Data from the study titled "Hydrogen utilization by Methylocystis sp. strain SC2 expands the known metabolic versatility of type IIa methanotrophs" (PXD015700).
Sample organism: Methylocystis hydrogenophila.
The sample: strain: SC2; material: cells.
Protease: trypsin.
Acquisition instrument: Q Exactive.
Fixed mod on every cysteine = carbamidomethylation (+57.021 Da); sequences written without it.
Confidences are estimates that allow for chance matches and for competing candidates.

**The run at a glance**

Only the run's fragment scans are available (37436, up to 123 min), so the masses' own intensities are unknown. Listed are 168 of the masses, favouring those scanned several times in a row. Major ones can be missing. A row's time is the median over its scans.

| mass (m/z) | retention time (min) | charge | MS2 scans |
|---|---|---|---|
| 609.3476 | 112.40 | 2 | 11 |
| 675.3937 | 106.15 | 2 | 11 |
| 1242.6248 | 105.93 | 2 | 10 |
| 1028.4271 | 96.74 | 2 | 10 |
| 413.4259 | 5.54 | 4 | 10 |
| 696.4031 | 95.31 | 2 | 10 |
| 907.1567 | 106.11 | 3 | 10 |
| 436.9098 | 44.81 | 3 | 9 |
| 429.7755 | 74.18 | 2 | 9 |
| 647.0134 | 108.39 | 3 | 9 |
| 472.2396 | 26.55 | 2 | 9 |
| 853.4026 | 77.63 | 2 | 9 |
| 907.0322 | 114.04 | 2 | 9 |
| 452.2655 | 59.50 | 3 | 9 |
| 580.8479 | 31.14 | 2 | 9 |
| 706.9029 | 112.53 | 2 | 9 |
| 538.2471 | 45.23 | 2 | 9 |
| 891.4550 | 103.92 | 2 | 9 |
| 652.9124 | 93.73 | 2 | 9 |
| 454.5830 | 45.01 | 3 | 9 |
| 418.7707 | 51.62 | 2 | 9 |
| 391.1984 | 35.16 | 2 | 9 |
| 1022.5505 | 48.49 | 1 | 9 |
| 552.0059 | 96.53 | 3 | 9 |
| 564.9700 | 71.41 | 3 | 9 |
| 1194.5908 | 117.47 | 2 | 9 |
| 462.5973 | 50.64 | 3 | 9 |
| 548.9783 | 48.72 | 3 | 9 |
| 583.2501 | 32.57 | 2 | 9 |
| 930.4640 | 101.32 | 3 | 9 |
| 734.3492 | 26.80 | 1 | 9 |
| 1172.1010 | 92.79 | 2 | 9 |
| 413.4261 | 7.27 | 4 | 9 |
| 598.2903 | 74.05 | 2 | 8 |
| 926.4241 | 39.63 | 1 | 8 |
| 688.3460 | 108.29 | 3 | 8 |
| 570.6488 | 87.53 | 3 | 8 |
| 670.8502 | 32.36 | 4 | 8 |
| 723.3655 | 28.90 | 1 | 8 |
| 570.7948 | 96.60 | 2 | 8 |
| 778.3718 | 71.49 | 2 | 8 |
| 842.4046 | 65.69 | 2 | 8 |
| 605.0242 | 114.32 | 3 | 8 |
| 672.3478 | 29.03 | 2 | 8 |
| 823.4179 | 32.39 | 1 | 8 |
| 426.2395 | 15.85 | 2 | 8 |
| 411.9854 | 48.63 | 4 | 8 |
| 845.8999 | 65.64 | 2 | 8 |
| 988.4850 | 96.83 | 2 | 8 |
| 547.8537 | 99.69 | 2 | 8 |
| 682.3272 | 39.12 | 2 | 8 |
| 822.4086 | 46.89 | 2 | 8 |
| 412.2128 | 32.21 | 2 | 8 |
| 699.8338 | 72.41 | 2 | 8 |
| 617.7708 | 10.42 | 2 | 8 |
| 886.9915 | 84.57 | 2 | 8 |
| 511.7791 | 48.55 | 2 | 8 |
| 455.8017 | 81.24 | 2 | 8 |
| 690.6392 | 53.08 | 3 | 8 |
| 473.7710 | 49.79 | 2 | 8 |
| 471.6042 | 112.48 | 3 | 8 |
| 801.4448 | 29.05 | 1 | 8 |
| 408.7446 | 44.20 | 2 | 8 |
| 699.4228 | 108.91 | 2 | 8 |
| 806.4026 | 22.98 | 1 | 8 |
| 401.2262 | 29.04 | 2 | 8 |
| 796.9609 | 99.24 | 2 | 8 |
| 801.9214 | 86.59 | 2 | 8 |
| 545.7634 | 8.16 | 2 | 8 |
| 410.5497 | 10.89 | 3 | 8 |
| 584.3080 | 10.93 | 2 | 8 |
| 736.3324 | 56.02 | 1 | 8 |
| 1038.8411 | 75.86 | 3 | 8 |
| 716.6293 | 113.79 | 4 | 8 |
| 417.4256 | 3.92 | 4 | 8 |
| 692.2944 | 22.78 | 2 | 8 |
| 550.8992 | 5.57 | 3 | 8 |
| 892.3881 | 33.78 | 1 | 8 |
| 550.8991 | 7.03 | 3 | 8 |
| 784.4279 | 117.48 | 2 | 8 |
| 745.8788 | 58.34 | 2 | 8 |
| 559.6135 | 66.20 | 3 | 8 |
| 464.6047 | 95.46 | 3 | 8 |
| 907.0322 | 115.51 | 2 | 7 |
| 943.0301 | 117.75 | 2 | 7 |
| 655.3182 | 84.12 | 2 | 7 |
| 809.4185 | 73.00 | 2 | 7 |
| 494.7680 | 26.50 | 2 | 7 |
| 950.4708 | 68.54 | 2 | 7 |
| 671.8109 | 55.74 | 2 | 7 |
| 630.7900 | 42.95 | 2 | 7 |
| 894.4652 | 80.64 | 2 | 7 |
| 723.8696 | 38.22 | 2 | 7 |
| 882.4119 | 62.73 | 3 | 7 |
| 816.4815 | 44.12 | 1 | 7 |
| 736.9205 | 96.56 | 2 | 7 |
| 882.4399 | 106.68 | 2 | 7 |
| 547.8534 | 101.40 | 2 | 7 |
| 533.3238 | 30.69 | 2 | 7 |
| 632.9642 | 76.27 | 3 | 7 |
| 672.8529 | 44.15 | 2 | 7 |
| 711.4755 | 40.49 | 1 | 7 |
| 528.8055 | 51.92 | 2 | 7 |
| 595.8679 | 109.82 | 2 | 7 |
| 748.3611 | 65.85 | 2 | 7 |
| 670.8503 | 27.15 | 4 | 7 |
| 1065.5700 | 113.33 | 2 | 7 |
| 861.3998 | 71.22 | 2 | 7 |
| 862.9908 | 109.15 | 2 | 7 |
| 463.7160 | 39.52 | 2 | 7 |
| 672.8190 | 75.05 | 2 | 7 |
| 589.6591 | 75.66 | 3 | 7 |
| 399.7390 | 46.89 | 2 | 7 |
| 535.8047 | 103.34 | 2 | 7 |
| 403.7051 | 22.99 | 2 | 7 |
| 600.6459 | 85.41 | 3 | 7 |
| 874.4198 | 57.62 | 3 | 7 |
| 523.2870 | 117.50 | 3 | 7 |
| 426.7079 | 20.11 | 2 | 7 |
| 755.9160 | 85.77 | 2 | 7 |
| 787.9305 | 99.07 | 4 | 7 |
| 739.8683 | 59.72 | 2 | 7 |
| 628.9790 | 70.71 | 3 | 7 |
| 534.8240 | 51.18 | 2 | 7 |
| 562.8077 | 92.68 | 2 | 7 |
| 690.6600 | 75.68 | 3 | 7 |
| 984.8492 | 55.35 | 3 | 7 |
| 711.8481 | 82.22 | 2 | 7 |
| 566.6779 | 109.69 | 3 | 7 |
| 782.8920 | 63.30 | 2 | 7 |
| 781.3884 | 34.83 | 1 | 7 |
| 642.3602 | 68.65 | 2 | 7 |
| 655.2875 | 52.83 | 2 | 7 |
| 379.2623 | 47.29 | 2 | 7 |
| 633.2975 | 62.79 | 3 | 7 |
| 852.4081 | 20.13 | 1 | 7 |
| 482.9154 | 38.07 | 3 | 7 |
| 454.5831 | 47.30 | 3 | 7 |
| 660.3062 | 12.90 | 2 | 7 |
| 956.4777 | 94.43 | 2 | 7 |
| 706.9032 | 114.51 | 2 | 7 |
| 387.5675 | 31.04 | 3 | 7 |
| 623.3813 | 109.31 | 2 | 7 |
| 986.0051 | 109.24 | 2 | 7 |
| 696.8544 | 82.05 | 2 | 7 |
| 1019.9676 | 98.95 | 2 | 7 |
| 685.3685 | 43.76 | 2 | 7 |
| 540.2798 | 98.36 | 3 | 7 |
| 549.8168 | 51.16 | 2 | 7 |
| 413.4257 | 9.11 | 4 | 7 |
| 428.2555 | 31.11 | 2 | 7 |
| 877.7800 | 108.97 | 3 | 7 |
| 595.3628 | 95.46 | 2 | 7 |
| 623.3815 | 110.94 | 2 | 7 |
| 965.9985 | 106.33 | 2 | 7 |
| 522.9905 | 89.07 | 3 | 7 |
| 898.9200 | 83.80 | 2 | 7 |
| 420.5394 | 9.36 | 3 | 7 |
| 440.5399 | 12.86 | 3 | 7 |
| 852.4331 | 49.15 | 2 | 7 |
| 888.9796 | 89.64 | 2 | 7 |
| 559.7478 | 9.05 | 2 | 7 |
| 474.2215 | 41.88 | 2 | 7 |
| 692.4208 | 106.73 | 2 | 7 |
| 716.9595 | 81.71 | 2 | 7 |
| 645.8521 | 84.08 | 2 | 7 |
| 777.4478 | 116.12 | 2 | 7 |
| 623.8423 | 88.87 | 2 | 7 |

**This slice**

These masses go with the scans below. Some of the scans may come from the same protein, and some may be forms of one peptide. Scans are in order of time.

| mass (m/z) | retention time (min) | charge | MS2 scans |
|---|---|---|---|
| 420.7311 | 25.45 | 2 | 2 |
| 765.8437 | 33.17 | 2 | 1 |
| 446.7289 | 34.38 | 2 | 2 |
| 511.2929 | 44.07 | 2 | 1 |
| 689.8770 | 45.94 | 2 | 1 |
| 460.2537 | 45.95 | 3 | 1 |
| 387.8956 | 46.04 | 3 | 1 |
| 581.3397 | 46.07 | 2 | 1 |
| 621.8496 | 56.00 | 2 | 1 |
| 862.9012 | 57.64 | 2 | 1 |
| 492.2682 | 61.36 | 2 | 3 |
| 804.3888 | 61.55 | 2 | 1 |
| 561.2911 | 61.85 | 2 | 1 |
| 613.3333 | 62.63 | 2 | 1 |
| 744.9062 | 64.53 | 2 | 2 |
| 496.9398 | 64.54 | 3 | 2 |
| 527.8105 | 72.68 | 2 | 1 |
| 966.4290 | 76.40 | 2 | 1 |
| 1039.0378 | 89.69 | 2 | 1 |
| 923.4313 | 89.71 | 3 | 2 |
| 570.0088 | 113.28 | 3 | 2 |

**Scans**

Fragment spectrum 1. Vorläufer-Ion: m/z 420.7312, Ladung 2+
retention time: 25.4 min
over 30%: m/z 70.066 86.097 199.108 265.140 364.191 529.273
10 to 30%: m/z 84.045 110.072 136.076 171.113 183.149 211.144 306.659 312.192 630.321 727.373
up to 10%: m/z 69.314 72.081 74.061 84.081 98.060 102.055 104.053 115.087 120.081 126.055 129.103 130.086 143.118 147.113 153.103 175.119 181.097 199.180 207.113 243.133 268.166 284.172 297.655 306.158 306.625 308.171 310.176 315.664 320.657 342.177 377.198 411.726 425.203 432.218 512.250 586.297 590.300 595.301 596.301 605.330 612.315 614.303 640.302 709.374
Top hit: LPTPGAER - 98%
From: Pyridine nucleotide-disulfide oxidoreductase (EHO51_09135, A0A3G8M6R3, Methylocystis rosea)
Fragment ions: 529.273 = y5, 86.097 = imm L/I, 70.066 = imm P, 265.140 = y5++, 199.108 = PT internal, 364.191 = y7++, 630.321 = y6, 171.113 = PT-CO internal, 211.144 = b2, 183.149 = a2, 306.659 = y6-H2O++, 727.373 = y7, 312.192 = b3, 84.045 = imm E-H2O, 175.119 = y1, 432.218 = y4, 74.061 = imm T, 315.664 = y6++, 181.097 = PT-H2O internal, 102.055 = imm E, 411.726 = p-H2O++, 512.250 = y5-NH3, 612.315 = y6-H2O

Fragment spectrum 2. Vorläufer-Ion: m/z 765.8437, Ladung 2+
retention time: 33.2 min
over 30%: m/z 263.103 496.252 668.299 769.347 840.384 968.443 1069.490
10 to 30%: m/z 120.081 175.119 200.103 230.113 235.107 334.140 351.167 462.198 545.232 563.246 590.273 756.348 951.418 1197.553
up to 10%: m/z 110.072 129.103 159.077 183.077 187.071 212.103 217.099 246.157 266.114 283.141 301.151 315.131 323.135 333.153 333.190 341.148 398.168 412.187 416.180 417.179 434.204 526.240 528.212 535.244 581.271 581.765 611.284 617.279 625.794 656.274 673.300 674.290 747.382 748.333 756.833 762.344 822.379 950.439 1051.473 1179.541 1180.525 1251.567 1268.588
Top hit: FDAQTQATGDYSAR - 99%
From: Alpha-2-macroglobulin (EHO51_11575, A0A3G8M620, Methylocystis rosea)
Fragment ions: 1069.490 = y10, 840.384 = y8, 769.347 = y7, 263.103 = b2, 968.443 = y9, 668.299 = y6, 496.252 = y4, 120.081 = imm F, 334.140 = b3, 200.103 = AQ internal, 175.119 = y1, 462.198 = b4, 235.107 = a2, 951.418 = y9-NH3, 590.273 = y11-H2O++, 1197.553 = y11, 230.113 = QT internal, 545.232 = b5-H2O, 563.246 = b5, 333.190 = y3, 212.103 = QT-H2O internal, 1180.525 = y11-NH3, 301.151 = AQT internal, 1268.588 = y12, 315.131 = DAQ internal, 1051.473 = y10-H2O, 187.071 = DA internal, 756.833 = p-H2O++, 611.284 = y5, 950.439 = y9-H2O, 283.141 = AQT-H2O internal, 822.379 = y8-H2O, 625.794 = y12-H2O++, 246.157 = y2, 434.204 = a4, 673.300 = b6-H2O, 526.240 = y10-H2O++, 416.180 = DAQT internal, 1179.541 = y11-H2O, 412.187 = y8-NH3++, 159.077 = TG internal, 762.344 = b7, 1251.567 = y12-NH3, 535.244 = y10++

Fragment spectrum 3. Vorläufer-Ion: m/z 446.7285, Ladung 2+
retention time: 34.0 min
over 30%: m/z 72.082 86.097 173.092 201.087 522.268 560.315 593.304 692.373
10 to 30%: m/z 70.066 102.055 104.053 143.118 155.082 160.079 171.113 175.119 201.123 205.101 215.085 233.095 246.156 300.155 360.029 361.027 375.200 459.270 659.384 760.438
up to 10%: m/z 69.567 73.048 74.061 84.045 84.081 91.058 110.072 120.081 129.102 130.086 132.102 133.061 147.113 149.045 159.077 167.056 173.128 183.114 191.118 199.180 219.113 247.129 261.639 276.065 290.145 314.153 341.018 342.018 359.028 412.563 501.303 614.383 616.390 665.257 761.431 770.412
Top hit: AEVAFEAR - 95%
From: Pyridine nucleotide-disulfide oxidoreductase (EHO51_09135, A0A3G8M6R3, Methylocystis rosea)
Fragment ions: 201.087 = b2, 593.304 = y5, 173.092 = a2, 692.373 = y6, 72.082 = imm V, 522.268 = y4, 246.156 = y2, 102.055 = imm E, 175.119 = y1, 300.155 = b3, 171.113 = VA internal, 375.200 = y3, 143.118 = VA-CO internal, 120.081 = imm F, 191.118 = AF-CO internal, 261.639 = y4++, 219.113 = AF internal, 84.045 = imm E-H2O

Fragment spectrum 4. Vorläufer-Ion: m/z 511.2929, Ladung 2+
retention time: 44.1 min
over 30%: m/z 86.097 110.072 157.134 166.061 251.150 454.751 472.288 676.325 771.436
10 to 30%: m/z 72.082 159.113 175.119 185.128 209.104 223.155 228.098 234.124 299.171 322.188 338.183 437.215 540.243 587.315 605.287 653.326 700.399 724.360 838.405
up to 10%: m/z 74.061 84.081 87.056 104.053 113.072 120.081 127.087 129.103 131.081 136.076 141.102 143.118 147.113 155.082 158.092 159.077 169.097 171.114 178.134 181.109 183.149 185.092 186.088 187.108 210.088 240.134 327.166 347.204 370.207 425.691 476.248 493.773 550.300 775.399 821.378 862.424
Top hit: IHAIDPLSR - 99%
From: Alpha-2-macroglobulin (EHO51_11575, A0A3G8M620, Methylocystis rosea)
Fragment ions: 771.436 = y7, 472.288 = y4, 251.150 = b2, 454.751 = y8++, 86.097 = imm L/I, 157.134 = AI-CO internal, 110.072 = imm H, 700.399 = y6, 322.188 = b3, 223.155 = a2, 175.119 = y1, 209.104 = HA internal, 185.128 = AI internal, 587.315 = y5, 437.215 = HAID internal, 550.300 = b5, 158.092 = y1-NH3, 181.109 = HA-CO internal

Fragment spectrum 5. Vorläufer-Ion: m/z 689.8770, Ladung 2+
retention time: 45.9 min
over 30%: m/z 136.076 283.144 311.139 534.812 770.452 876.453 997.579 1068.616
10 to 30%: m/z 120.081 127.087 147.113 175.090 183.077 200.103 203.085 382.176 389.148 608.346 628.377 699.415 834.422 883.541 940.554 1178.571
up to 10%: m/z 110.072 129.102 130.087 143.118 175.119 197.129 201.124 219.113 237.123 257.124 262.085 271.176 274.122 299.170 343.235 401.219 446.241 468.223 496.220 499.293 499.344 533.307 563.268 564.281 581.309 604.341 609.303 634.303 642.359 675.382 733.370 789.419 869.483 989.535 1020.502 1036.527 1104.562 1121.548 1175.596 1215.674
Top hit: YFAGGLAAERPVK - 99%
From: Alpha-2-macroglobulin (EHO51_11575, A0A3G8M620, Methylocystis rosea)
Fragment ions: 283.144 = a2, 1068.616 = y11, 311.139 = b2, 136.076 = imm Y, 997.579 = y10, 770.452 = y7, 534.812 = y11++, 699.415 = y6, 120.081 = imm F, 940.554 = y9, 608.346 = y12++, 883.541 = y8, 147.113 = y1, 382.176 = b3, 628.377 = y5, 129.102 = y1-H2O, 499.293 = y10++, 581.309 = a6, 733.370 = b8-H2O, 343.235 = y3, 468.223 = a5, 609.303 = b6, 1036.527 = b10, 130.087 = y1-NH3, 1215.674 = y12, 299.170 = AGGL internal, 496.220 = b5, 219.113 = FA internal, 197.129 = PV internal

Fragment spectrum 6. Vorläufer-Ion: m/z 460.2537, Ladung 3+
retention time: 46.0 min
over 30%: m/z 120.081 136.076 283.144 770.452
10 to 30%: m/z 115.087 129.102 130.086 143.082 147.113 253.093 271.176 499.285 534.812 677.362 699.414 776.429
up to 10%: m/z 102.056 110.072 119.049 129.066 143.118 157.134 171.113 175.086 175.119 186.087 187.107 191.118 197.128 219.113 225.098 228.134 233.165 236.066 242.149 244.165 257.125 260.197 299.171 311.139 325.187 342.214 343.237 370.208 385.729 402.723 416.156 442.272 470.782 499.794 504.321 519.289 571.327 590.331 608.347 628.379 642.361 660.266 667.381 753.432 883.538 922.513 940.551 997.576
Same neutral mass as scan 5, in a different charge state and at about the same time. The peaks in common include that scan's y5, y6, y7, y8, y9, y10, y11++ and y12++.
Top hit: YFAGGLAAERPVK - 99%
From: Alpha-2-macroglobulin (EHO51_11575, A0A3G8M620, Methylocystis rosea)
Fragment ions: 136.076 = imm Y, 120.081 = imm F, 283.144 = a2, 770.452 = y7, 699.414 = y6, 534.812 = y11++, 147.113 = y1, 129.102 = y1-H2O, 130.086 = y1-NH3, 115.087 = AA-CO internal, 143.082 = AA internal, 186.087 = AGG internal, 628.379 = y5, 311.139 = b2, 143.118 = GL-CO internal, 299.171 = AGGL internal, 997.576 = y10, 385.729 = y7++, 191.118 = FA-CO internal, 228.134 = GGL internal, 470.782 = y9++, 608.347 = y12++, 219.113 = FA internal, 442.272 = y8++, 197.128 = PV internal, 171.113 = GL internal, 242.149 = GLA internal, 129.066 = AG internal, 343.237 = y3, 940.551 = y9, 883.538 = y8, 753.432 = y7-NH3, 102.056 = imm E

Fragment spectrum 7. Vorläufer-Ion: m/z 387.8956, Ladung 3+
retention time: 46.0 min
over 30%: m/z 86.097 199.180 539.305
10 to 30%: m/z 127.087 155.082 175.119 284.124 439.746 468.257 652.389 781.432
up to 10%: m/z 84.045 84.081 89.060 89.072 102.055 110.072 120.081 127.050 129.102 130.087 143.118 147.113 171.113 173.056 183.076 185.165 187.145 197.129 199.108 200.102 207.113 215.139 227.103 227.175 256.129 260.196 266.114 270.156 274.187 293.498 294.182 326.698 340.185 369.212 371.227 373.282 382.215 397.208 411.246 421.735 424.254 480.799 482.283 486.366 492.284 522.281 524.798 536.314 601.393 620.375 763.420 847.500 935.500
Top hit: ILGPEIGAHVR - 99%
From: Pyridine nucleotide-disulfide oxidoreductase (EHO51_09135, A0A3G8M6R3, Methylocystis rosea)
Fragment ions: 86.097 = imm L/I, 539.305 = y5, 199.180 = a2, 652.389 = y6, 284.124 = GPE internal, 127.087 = GP-CO internal, 155.082 = GP internal, 781.432 = y7, 175.119 = y1, 439.746 = y8++, 468.257 = y9++, 227.103 = PE internal, 227.175 = b2, 482.283 = y4, 411.246 = y3, 199.108 = PE-CO internal, 492.284 = b5-H2O, 397.208 = LGPE internal, 763.420 = y7-H2O, 274.187 = y2, 326.698 = y6++, 102.055 = imm E, 171.113 = LG internal, 293.498 = y8+++, 935.500 = y9, 110.072 = imm H, 340.185 = PEI internal, 524.798 = y10++, 84.045 = imm E-H2O, 143.118 = LG-CO internal, 522.281 = y5-NH3, 270.156 = y5++, 266.114 = GPE-H2O internal

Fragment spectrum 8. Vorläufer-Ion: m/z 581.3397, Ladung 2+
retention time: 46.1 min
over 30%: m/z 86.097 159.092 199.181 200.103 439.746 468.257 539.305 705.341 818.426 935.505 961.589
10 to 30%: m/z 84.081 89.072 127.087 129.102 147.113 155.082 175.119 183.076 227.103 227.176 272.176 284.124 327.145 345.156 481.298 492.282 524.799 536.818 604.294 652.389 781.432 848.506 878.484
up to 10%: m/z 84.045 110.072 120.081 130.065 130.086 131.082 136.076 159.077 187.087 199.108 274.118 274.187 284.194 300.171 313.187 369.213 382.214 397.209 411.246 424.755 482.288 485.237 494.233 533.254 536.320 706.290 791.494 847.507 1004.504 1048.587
The same neutral mass as scan 7, in a different charge state and at about the same time. Shared peaks include scan 7's y4, y5, y6, y7, y8++, y9, y9++ and y10++.
Top hit: ILGPEIGAHVR - 99%
From: Pyridine nucleotide-disulfide oxidoreductase (EHO51_09135, A0A3G8M6R3, Methylocystis rosea)
Fragment ions: 86.097 = imm L/I, 935.505 = y9, 539.305 = y5, 468.257 = y9++, 199.181 = a2, 439.746 = y8++, 652.389 = y6, 284.124 = GPE internal, 227.176 = b2, 492.282 = b5-H2O, 155.082 = GP internal, 524.799 = y10++, 878.484 = y8, 175.119 = y1, 781.432 = y7, 127.087 = GP-CO internal, 227.103 = PE internal, 482.288 = y4, 110.072 = imm H, 1048.587 = y10, 411.246 = y3, 284.194 = b3, 397.209 = LGPE internal, 382.214 = y7-H2O++, 199.108 = PE-CO internal, 84.045 = imm E-H2O, 274.187 = y2

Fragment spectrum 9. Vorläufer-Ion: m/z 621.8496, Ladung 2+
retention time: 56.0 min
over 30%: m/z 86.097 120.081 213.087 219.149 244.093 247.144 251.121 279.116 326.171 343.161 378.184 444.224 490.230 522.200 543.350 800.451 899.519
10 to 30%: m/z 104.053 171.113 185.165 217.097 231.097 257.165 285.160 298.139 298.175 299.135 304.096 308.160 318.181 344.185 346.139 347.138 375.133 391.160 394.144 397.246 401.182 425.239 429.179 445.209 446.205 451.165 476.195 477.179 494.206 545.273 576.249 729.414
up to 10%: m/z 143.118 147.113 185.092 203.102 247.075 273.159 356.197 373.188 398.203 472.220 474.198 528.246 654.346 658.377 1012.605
Top hit: ETIVAADPSIVK - 99%
From: Alpha-2-macroglobulin (EHO51_11575, A0A3G8M620, Methylocystis rosea)
Fragment ions: 543.350 = y5, 800.451 = y8, 86.097 = imm L/I, 899.519 = y9, 326.171 = b3-H2O, 213.087 = b2-H2O, 729.414 = y7, 231.097 = b2, 344.185 = b3, 397.246 = PSIV internal, 298.175 = PSI internal, 425.239 = b4-H2O, 658.377 = y6, 1012.605 = y10, 203.102 = a2, 147.113 = y1

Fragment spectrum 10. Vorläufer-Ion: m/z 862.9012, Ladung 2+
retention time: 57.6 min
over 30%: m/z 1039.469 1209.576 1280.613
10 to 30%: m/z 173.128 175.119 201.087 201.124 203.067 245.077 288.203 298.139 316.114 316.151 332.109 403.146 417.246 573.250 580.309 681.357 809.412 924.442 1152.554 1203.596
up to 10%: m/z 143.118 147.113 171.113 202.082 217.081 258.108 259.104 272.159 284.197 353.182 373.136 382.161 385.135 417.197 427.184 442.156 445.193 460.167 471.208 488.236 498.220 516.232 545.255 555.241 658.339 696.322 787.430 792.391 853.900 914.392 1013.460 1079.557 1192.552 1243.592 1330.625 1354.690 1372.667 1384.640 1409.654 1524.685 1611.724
Top hit: LSDEAGLDDQTYELR - 99%
From: Alpha-2-macroglobulin (EHO51_11575, A0A3G8M620, Methylocystis rosea)
Fragment ions: 1209.576 = y10, 1039.469 = y8, 1280.613 = y11, 1152.554 = y9, 924.442 = y7, 403.146 = SDEA internal, 175.119 = y1, 809.412 = y6, 288.203 = y2, 332.109 = SDE internal, 245.077 = DE internal, 316.114 = DEA internal, 316.151 = b3, 298.139 = b3-H2O, 681.357 = y5, 201.124 = b2, 417.246 = y3, 203.067 = SD internal, 173.128 = a2, 580.309 = y4, 573.250 = b6, 201.087 = EA internal, 445.193 = b4, 1409.654 = y12, 488.236 = a5, 1524.685 = y13, 417.197 = a4, 545.255 = a6, 1192.552 = y10-NH3, 555.241 = b6-H2O, 217.081 = DE-CO internal, 498.220 = b5-H2O, 143.118 = GL-CO internal, 516.232 = b5, 373.136 = DEAG internal, 1611.724 = y14, 460.167 = DDQT internal, 853.900 = p-H2O++, 258.108 = EAG internal, 792.391 = y6-NH3, 696.322 = y12-H2O++, 427.184 = b4-H2O, 171.113 = GL internal

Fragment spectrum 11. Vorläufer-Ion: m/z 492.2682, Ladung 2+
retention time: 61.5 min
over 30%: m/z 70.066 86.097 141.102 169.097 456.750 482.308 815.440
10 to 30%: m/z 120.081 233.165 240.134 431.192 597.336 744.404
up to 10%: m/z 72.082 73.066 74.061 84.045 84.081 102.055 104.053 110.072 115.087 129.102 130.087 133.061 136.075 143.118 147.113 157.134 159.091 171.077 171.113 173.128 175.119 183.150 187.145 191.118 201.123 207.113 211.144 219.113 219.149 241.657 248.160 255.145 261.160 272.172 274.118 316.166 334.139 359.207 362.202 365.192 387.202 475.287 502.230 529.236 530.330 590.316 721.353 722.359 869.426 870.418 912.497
Top hit: APAFDPLPR - 99%
From: Pyridine nucleotide-disulfide oxidoreductase (EHO51_09135, A0A3G8M6R3, Methylocystis rosea)
Fragment ions: 482.308 = y4, 169.097 = b2, 70.066 = imm P, 141.102 = a2, 815.440 = y7, 456.750 = y8++, 86.097 = imm L/I, 120.081 = imm F, 744.404 = y6, 431.192 = PAFD internal, 240.134 = b3, 597.336 = y5, 272.172 = y2, 502.230 = b5, 255.145 = y2-NH3, 175.119 = y1, 316.166 = PAF internal, 359.207 = a4, 191.118 = AF-CO internal, 912.497 = y8, 241.657 = y4++, 211.144 = PL internal, 387.202 = b4, 183.150 = PL-CO internal, 334.139 = AFD internal, 219.113 = AF internal

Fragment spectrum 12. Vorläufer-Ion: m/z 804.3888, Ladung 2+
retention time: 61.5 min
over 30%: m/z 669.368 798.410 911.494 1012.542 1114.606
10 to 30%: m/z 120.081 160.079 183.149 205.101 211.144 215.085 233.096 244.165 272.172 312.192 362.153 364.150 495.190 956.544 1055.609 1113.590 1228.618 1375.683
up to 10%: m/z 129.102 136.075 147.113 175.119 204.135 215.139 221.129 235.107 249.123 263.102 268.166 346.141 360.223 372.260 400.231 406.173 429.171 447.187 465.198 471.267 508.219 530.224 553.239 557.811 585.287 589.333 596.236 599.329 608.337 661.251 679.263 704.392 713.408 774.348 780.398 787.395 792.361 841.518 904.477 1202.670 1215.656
Top hit: MTFDTTIEPTAQPR - 99%
From: a variant or close relative of Alpha-2-macroglobulin (EHO51_11575, A0A3G8M620, Methylocystis rosea)
Fragment ions: 669.368 = y6, 798.410 = y7, 911.494 = y8, 1012.542 = y9, 120.081 = imm F, 1113.590 = y10, 1228.618 = y11, 233.096 = b2, 205.101 = a2, 364.150 = TFD internal, 1375.683 = y12, 215.085 = b2-H2O, 272.172 = y2, 495.190 = b4, 362.153 = b3-H2O, 263.102 = FD internal, 346.141 = TFD-H2O internal, 400.231 = y3, 780.398 = y7-H2O, 215.139 = TI internal, 235.107 = FD-CO internal, 221.129 = TF-CO internal, 465.198 = TFDT internal, 792.361 = b7-H2O, 596.236 = b5, 175.119 = y1, 471.267 = y4, 249.123 = TF internal

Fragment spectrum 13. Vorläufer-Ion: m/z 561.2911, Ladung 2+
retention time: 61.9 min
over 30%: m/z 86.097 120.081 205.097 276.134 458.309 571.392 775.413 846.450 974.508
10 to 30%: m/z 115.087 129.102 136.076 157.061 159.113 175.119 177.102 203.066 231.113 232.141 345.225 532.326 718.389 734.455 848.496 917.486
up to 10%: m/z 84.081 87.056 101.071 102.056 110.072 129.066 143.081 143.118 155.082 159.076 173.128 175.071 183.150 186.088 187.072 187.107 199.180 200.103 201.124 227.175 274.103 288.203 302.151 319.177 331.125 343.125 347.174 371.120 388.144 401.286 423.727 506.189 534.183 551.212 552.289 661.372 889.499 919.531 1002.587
Top hit: FGAAGGEMLIR - 99%
From: Alpha-2-macroglobulin (EHO51_11575, A0A3G8M620, Methylocystis rosea)
Fragment ions: 205.097 = b2, 120.081 = imm F, 775.413 = y7, 276.134 = b3, 846.450 = y8, 86.097 = imm L/I, 974.508 = y10, 175.119 = y1, 718.389 = y6, 917.486 = y9, 177.102 = a2, 532.326 = y4, 115.087 = AA-CO internal, 143.081 = AA internal, 129.066 = GA internal, 186.088 = AGG internal, 200.103 = GAA internal, 661.372 = y5, 288.203 = y2, 401.286 = y3, 319.177 = a4, 187.072 = GE internal, 159.076 = GE-CO internal, 552.289 = p-H2O++, 101.071 = GA-CO internal, 347.174 = b4, 423.727 = y8++, 227.175 = LI internal, 199.180 = LI-CO internal, 102.056 = imm E
Likely co-fragmented peptide: SDANYLIIGR, charge 2, m/z 561.30; its peaks: 203.066 = b2, 232.141 = y2, 274.103 = b3, 345.225 = y3, 388.144 = b4, 458.309 = y4, 551.212 = b5, 571.392 = y5, 734.455 = y6, 848.496 = y7, 919.531 = y8

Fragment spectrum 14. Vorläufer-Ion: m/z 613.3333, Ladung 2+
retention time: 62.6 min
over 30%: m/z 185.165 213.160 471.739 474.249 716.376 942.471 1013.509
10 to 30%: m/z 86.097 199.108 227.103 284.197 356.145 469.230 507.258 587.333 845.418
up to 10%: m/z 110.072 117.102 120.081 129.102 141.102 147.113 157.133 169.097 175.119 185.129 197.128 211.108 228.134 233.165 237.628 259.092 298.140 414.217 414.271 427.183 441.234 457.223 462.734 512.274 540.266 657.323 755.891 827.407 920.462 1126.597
Top hit: VIAPEEIPMAR - 99%
From: Pyridine nucleotide-disulfide oxidoreductase (EHO51_09135, A0A3G8M6R3, Methylocystis rosea)
Fragment ions: 471.739 = y8++, 942.471 = y8, 213.160 = b2, 185.165 = a2, 474.249 = y4, 1013.509 = y9, 716.376 = y6, 845.418 = y7, 86.097 = imm L/I, 356.145 = PEE internal, 587.333 = y5, 507.258 = y9++, 227.103 = PE internal, 284.197 = b3, 199.108 = PE-CO internal, 469.230 = PEEI internal, 141.102 = AP-CO internal, 169.097 = AP internal, 462.734 = y8-H2O++, 175.119 = y1, 427.183 = APEE internal, 457.223 = y4-NH3, 157.133 = IA-CO internal, 259.092 = EE internal, 827.407 = y7-H2O, 185.129 = IA internal, 1126.597 = y10, 298.140 = APE internal

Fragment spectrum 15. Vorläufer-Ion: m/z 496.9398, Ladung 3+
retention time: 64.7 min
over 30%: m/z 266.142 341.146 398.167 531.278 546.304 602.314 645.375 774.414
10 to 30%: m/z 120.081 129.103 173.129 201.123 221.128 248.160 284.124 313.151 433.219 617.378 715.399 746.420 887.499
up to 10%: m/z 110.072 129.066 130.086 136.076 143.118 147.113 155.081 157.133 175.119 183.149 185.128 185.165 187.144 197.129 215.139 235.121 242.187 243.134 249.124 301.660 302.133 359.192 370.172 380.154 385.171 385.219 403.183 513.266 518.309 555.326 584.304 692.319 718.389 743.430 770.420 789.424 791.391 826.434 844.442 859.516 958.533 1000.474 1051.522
Top hit: RFELVEIAPGETK - 99%
From: Alpha-2-macroglobulin (EHO51_11575, A0A3G8M620, Methylocystis rosea)
Fragment ions: 531.278 = y5, 774.414 = b6, 546.304 = b4, 645.375 = b5, 266.142 = y5++, 602.314 = y6, 433.219 = b3, 129.103 = y1-H2O, 248.160 = y2, 887.499 = b7, 284.124 = PGE internal, 120.081 = imm F, 715.399 = y7, 617.378 = a5, 746.420 = a6, 844.442 = y8, 513.266 = y5-H2O, 155.081 = PG internal, 385.171 = PGET internal, 518.309 = a4, 147.113 = y1, 215.139 = EL-CO internal, 130.086 = y1-NH3, 958.533 = b8, 826.434 = y8-H2O, 185.128 = IA internal, 157.133 = IA-CO internal, 359.192 = y3-H2O, 301.660 = y6++, 243.134 = EL internal, 584.304 = y6-H2O

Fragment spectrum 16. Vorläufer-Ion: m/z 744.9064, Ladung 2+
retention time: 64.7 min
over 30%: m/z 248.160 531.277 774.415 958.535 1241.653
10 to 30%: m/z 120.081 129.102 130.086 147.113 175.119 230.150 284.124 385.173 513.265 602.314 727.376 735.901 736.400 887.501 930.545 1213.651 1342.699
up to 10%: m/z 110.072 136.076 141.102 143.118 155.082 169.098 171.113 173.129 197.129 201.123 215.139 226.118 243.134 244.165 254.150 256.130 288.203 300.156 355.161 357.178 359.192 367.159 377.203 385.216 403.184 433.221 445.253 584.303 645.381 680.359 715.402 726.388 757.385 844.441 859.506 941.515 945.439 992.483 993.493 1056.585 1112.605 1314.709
The same neutral mass as scan 15, at another charge and at about the same time. The peaks in common include that scan's b7, b8, y1, y2, y5, y6, y7 and y8.
Top hit: RFELVEIAPGETK - 99%
From: Alpha-2-macroglobulin (EHO51_11575, A0A3G8M620, Methylocystis rosea)
Fragment ions: 531.277 = y5, 958.535 = b8, 248.160 = y2, 1241.653 = b11, 774.415 = b6, 930.545 = a8, 887.501 = b7, 602.314 = y6, 129.102 = y1-H2O, 736.400 = p-NH3++, 284.124 = PGE internal, 735.901 = p-H2O++, 147.113 = y1, 513.265 = y5-H2O, 130.086 = y1-NH3, 385.173 = PGET internal, 230.150 = y2-H2O, 120.081 = imm F, 1213.651 = a11, 1342.699 = b12, 155.082 = PG internal, 715.402 = y7, 1112.605 = b10, 859.506 = a7, 215.139 = EL-CO internal, 433.221 = b3, 584.303 = y6-H2O, 359.192 = y3-H2O, 355.161 = APGE internal, 243.134 = EL internal, 757.385 = b6-NH3, 226.118 = APG internal, 844.441 = y8, 169.098 = AP internal, 1056.585 = y10, 141.102 = AP-CO internal, 377.203 = y3, 1314.709 = a12, 941.515 = b8-NH3

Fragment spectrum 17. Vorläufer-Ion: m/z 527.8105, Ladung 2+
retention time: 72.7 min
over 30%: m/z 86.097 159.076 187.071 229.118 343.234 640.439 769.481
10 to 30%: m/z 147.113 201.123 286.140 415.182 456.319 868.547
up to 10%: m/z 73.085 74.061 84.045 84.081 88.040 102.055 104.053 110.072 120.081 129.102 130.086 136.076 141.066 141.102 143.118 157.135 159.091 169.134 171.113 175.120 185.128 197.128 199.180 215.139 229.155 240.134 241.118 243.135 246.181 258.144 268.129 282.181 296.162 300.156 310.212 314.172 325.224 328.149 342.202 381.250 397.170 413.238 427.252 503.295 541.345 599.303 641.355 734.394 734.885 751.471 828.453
Top hit: DAVEIALPVK - 99%
From: Alpha-2-macroglobulin (EHO51_11575, A0A3G8M620, Methylocystis rosea)
Fragment ions: 343.234 = y3, 187.071 = b2, 769.481 = y7, 640.439 = y6, 159.076 = a2, 86.097 = imm L/I, 229.118 = VE internal, 286.140 = b3, 456.319 = y4, 147.113 = y1, 201.123 = VE-CO internal, 868.547 = y8, 415.182 = b4, 314.172 = EIA internal, 751.471 = y7-H2O, 197.128 = PV internal, 258.144 = a3, 169.134 = PV-CO internal, 129.102 = y1-H2O, 143.118 = AV-CO internal, 215.139 = EI-CO internal, 130.086 = y1-NH3, 413.238 = AVEI internal, 296.162 = EIA-H2O internal, 171.113 = AV internal, 84.081 = imm K-NH3, 88.040 = a1, 102.055 = imm E, 246.181 = y2, 381.250 = ALPV internal, 185.128 = IA internal, 325.224 = y3-H2O, 243.135 = EI internal, 300.156 = AVE internal, 268.129 = b3-H2O, 427.252 = EIAL internal, 229.155 = y2-NH3, 599.303 = b6, 84.045 = imm E-H2O, 342.202 = VEI internal, 282.181 = ALP internal, 310.212 = LPV internal, 397.170 = b4-H2O, 157.135 = IA-CO internal

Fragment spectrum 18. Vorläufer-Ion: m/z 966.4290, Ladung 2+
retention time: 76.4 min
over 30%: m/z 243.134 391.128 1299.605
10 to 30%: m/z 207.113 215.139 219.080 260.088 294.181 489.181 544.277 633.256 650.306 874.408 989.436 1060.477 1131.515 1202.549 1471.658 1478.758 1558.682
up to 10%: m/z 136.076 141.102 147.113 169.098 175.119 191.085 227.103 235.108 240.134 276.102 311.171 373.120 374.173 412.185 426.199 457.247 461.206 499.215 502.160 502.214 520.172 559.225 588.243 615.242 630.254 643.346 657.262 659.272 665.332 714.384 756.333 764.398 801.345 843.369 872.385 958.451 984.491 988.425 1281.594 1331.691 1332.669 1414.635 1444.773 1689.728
Top hit: LEMSGDPAAADCAVSYFK - 99%
From: Pyridine nucleotide-disulfide oxidoreductase (EHO51_09135, A0A3G8M6R3, Methylocystis rosea)
Fragment ions: 1299.605 = y12, 243.134 = b2, 391.128 = MSGD internal, 1060.477 = y9, 1131.515 = y10, 215.139 = a2, 544.277 = y4, 650.306 = y12++, 1558.682 = y15, 989.436 = y8, 1471.658 = y14, 633.256 = b6, 874.408 = y7, 260.088 = SGD internal, 294.181 = y2, 1202.549 = y11, 219.080 = MS internal, 374.173 = b3, 240.134 = PAA internal, 1414.635 = y13, 643.346 = y5, 426.199 = PAAAD internal, 457.247 = y3, 169.098 = PA internal, 1689.728 = y16, 714.384 = y6, 615.242 = b6-H2O, 461.206 = b4, 136.076 = imm Y, 147.113 = y1, 872.385 = b9, 191.085 = MS-CO internal, 141.102 = PA-CO internal, 1281.594 = y12-H2O, 801.345 = b8, 276.102 = MSG internal, 311.171 = PAAA internal

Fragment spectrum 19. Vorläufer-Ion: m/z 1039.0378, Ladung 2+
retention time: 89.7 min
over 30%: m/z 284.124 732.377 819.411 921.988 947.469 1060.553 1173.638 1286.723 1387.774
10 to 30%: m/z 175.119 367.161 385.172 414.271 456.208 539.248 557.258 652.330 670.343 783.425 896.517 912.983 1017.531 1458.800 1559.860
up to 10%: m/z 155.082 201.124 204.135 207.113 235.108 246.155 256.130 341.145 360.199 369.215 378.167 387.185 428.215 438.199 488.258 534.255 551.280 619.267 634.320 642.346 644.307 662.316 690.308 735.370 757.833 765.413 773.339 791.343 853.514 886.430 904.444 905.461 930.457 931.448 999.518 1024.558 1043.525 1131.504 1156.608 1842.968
Top hit: YAPGE[Methyl]SATLIIQSPFQNAR - 35%
From: Alpha-2-macroglobulin (EHO51_11575, A0A3G8M620, Methylocystis rosea), if the peptide is right
Fragment ions: 1060.553 = y9, 1173.638 = y10, 947.469 = y8, 819.411 = y7, 732.377 = y6, 1387.774 = y12, 921.988 = y17++, 1286.723 = y11, 385.172 = PGE[Methyl]S internal, 1458.800 = y13, 912.983 = y17-H2O++, 557.258 = PGE[Methyl]SAT internal, 175.119 = y1, 456.208 = PGE[Methyl]SA internal, 1017.531 = b10, 904.444 = b9, 886.430 = b9-H2O, 155.082 = PG internal, 662.316 = a7, 207.113 = a2, 1842.968 = y17, 360.199 = y3, 488.258 = y4, 1156.608 = y10-NH3, 246.155 = y2, 235.108 = b2, 1043.525 = y9-NH3, 690.308 = b7, 773.339 = b8-H2O, 999.518 = b10-H2O, 619.267 = b6

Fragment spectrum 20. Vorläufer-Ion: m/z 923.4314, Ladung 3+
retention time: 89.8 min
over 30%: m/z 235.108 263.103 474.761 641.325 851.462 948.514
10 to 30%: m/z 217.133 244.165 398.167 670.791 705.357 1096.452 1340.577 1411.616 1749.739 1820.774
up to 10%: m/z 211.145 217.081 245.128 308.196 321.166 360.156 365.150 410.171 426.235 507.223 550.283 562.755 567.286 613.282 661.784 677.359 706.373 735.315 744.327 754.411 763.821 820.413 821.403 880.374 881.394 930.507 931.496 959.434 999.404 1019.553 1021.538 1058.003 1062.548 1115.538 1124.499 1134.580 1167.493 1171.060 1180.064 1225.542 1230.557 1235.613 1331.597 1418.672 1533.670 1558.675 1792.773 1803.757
Top hit: DFFPFPAHGVETSDSDAPPLPGNEPK - 99%
From: a variant or close relative of Alpha-2-macroglobulin (EHO51_11575, A0A3G8M620, Methylocystis rosea)
Fragment ions: 948.514 = y9, 474.761 = y9++, 641.325 = y6, 851.462 = y8, 235.108 = a2, 263.103 = b2, 1820.774 = b17, 244.165 = y2, 1749.739 = b16, 217.133 = FP-CO internal, 398.167 = PGNE internal, 1019.553 = y10, 1180.064 = y23++, 1134.580 = y11, 426.235 = y8++, 245.128 = FP internal, 308.196 = PPL internal, 410.171 = b3, 754.411 = y7, 1058.003 = y21++, 1115.538 = b10, 930.507 = y9-H2O, 211.145 = PL internal, 931.496 = y9-NH3, 959.434 = b8, 321.166 = y6++, 507.223 = b4, 1171.060 = y23-H2O++, 1792.773 = a17

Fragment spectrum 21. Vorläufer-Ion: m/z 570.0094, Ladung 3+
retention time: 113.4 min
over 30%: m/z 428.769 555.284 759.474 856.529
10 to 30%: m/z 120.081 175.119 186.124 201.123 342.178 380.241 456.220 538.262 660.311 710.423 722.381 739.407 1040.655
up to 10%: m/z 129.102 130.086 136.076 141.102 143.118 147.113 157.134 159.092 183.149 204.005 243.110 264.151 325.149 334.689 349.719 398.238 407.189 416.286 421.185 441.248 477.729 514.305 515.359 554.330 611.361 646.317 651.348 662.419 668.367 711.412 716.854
Top hit: NVQNVIALPPFVLGVK - 99%
From: Alpha-2-macroglobulin (EHO51_11575, A0A3G8M620, Methylocystis rosea)
Fragment ions: 856.529 = y8, 428.769 = y8++, 759.474 = y7, 555.284 = b5, 120.081 = imm F, 342.178 = b3, 380.241 = y7++, 722.381 = b7-NH3, 186.124 = a2, 456.220 = b4, 739.407 = b7, 538.262 = b5-NH3, 1040.655 = y10, 129.102 = y1-H2O, 147.113 = y1, 554.330 = PPFVL internal, 441.248 = VQNV internal, 130.086 = y1-NH3, 662.419 = y6, 668.367 = b6, 325.149 = b3-NH3, 416.286 = y4, 515.359 = y5, 651.348 = b6-NH3, 243.110 = QN internal, 711.412 = a7, 514.305 = PFVLG internal, 398.238 = NVIA internal

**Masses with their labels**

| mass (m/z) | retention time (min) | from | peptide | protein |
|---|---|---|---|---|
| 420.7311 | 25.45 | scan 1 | LPTPGAER | Pyridine nucleotide-disulfide oxidoreductase (A0A3G8M6R3) |
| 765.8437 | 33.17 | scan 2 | FDAQTQATGDYSAR | Alpha-2-macroglobulin (A0A3G8M620) |
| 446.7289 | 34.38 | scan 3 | AEVAFEAR | Pyridine nucleotide-disulfide oxidoreductase (A0A3G8M6R3) |
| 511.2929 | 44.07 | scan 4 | IHAIDPLSR | Alpha-2-macroglobulin (A0A3G8M620) |
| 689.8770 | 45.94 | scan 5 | YFAGGLAAERPVK | Alpha-2-macroglobulin (A0A3G8M620) |
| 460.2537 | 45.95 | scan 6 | YFAGGLAAERPVK | Alpha-2-macroglobulin (A0A3G8M620) |
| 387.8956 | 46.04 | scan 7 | ILGPEIGAHVR | Pyridine nucleotide-disulfide oxidoreductase (A0A3G8M6R3) |
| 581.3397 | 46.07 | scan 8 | ILGPEIGAHVR | Pyridine nucleotide-disulfide oxidoreductase (A0A3G8M6R3) |
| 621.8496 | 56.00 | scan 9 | ETIVAADPSIVK | Alpha-2-macroglobulin (A0A3G8M620) |
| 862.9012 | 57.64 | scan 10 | LSDEAGLDDQTYELR | Alpha-2-macroglobulin (A0A3G8M620) |
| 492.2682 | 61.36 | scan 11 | APAFDPLPR | Pyridine nucleotide-disulfide oxidoreductase (A0A3G8M6R3) |
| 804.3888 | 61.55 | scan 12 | MTFDTTIEPTAQPR | a variant or close relative of Alpha-2-macroglobulin (A0A3G8M620) |
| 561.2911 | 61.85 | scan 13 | FGAAGGEMLIR | Alpha-2-macroglobulin (A0A3G8M620) |
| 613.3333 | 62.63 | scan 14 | VIAPEEIPMAR | Pyridine nucleotide-disulfide oxidoreductase (A0A3G8M6R3) |
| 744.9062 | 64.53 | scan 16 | RFELVEIAPGETK | Alpha-2-macroglobulin (A0A3G8M620) |
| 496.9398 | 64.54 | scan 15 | RFELVEIAPGETK | Alpha-2-macroglobulin (A0A3G8M620) |
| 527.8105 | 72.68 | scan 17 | DAVEIALPVK | Alpha-2-macroglobulin (A0A3G8M620) |
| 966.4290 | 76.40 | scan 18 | LEMSGDPAAADCAVSYFK | Pyridine nucleotide-disulfide oxidoreductase (A0A3G8M6R3) |
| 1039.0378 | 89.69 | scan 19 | YAPGE[Methyl]SATLIIQSPFQNAR (only a guess) | Alpha-2-macroglobulin (A0A3G8M620), if the peptide is right |
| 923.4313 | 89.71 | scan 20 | DFFPFPAHGVETSDSDAPPLPGNEPK | a variant or close relative of Alpha-2-macroglobulin (A0A3G8M620) |
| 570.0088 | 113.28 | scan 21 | NVQNVIALPPFVLGVK | Alpha-2-macroglobulin (A0A3G8M620) |

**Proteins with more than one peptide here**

- Scans 1, 3, 7, 8, 11, 14 and 18: 6 peptides of Pyridine nucleotide-disulfide oxidoreductase (EHO51_09135, A0A3G8M6R3, Methylocystis rosea). These scans cover residues 90-98, 241-248, 298-319, 464-481 and 500-507 of its 517 residues.
- Scans 2, 4, 5, 6, 9, 10, 12, 13, 15, 16, 17, 20 and 21: 11 peptides of Alpha-2-macroglobulin (EHO51_11575, A0A3G8M620, Methylocystis rosea) or of its close relatives. Scan 19 may belong here too.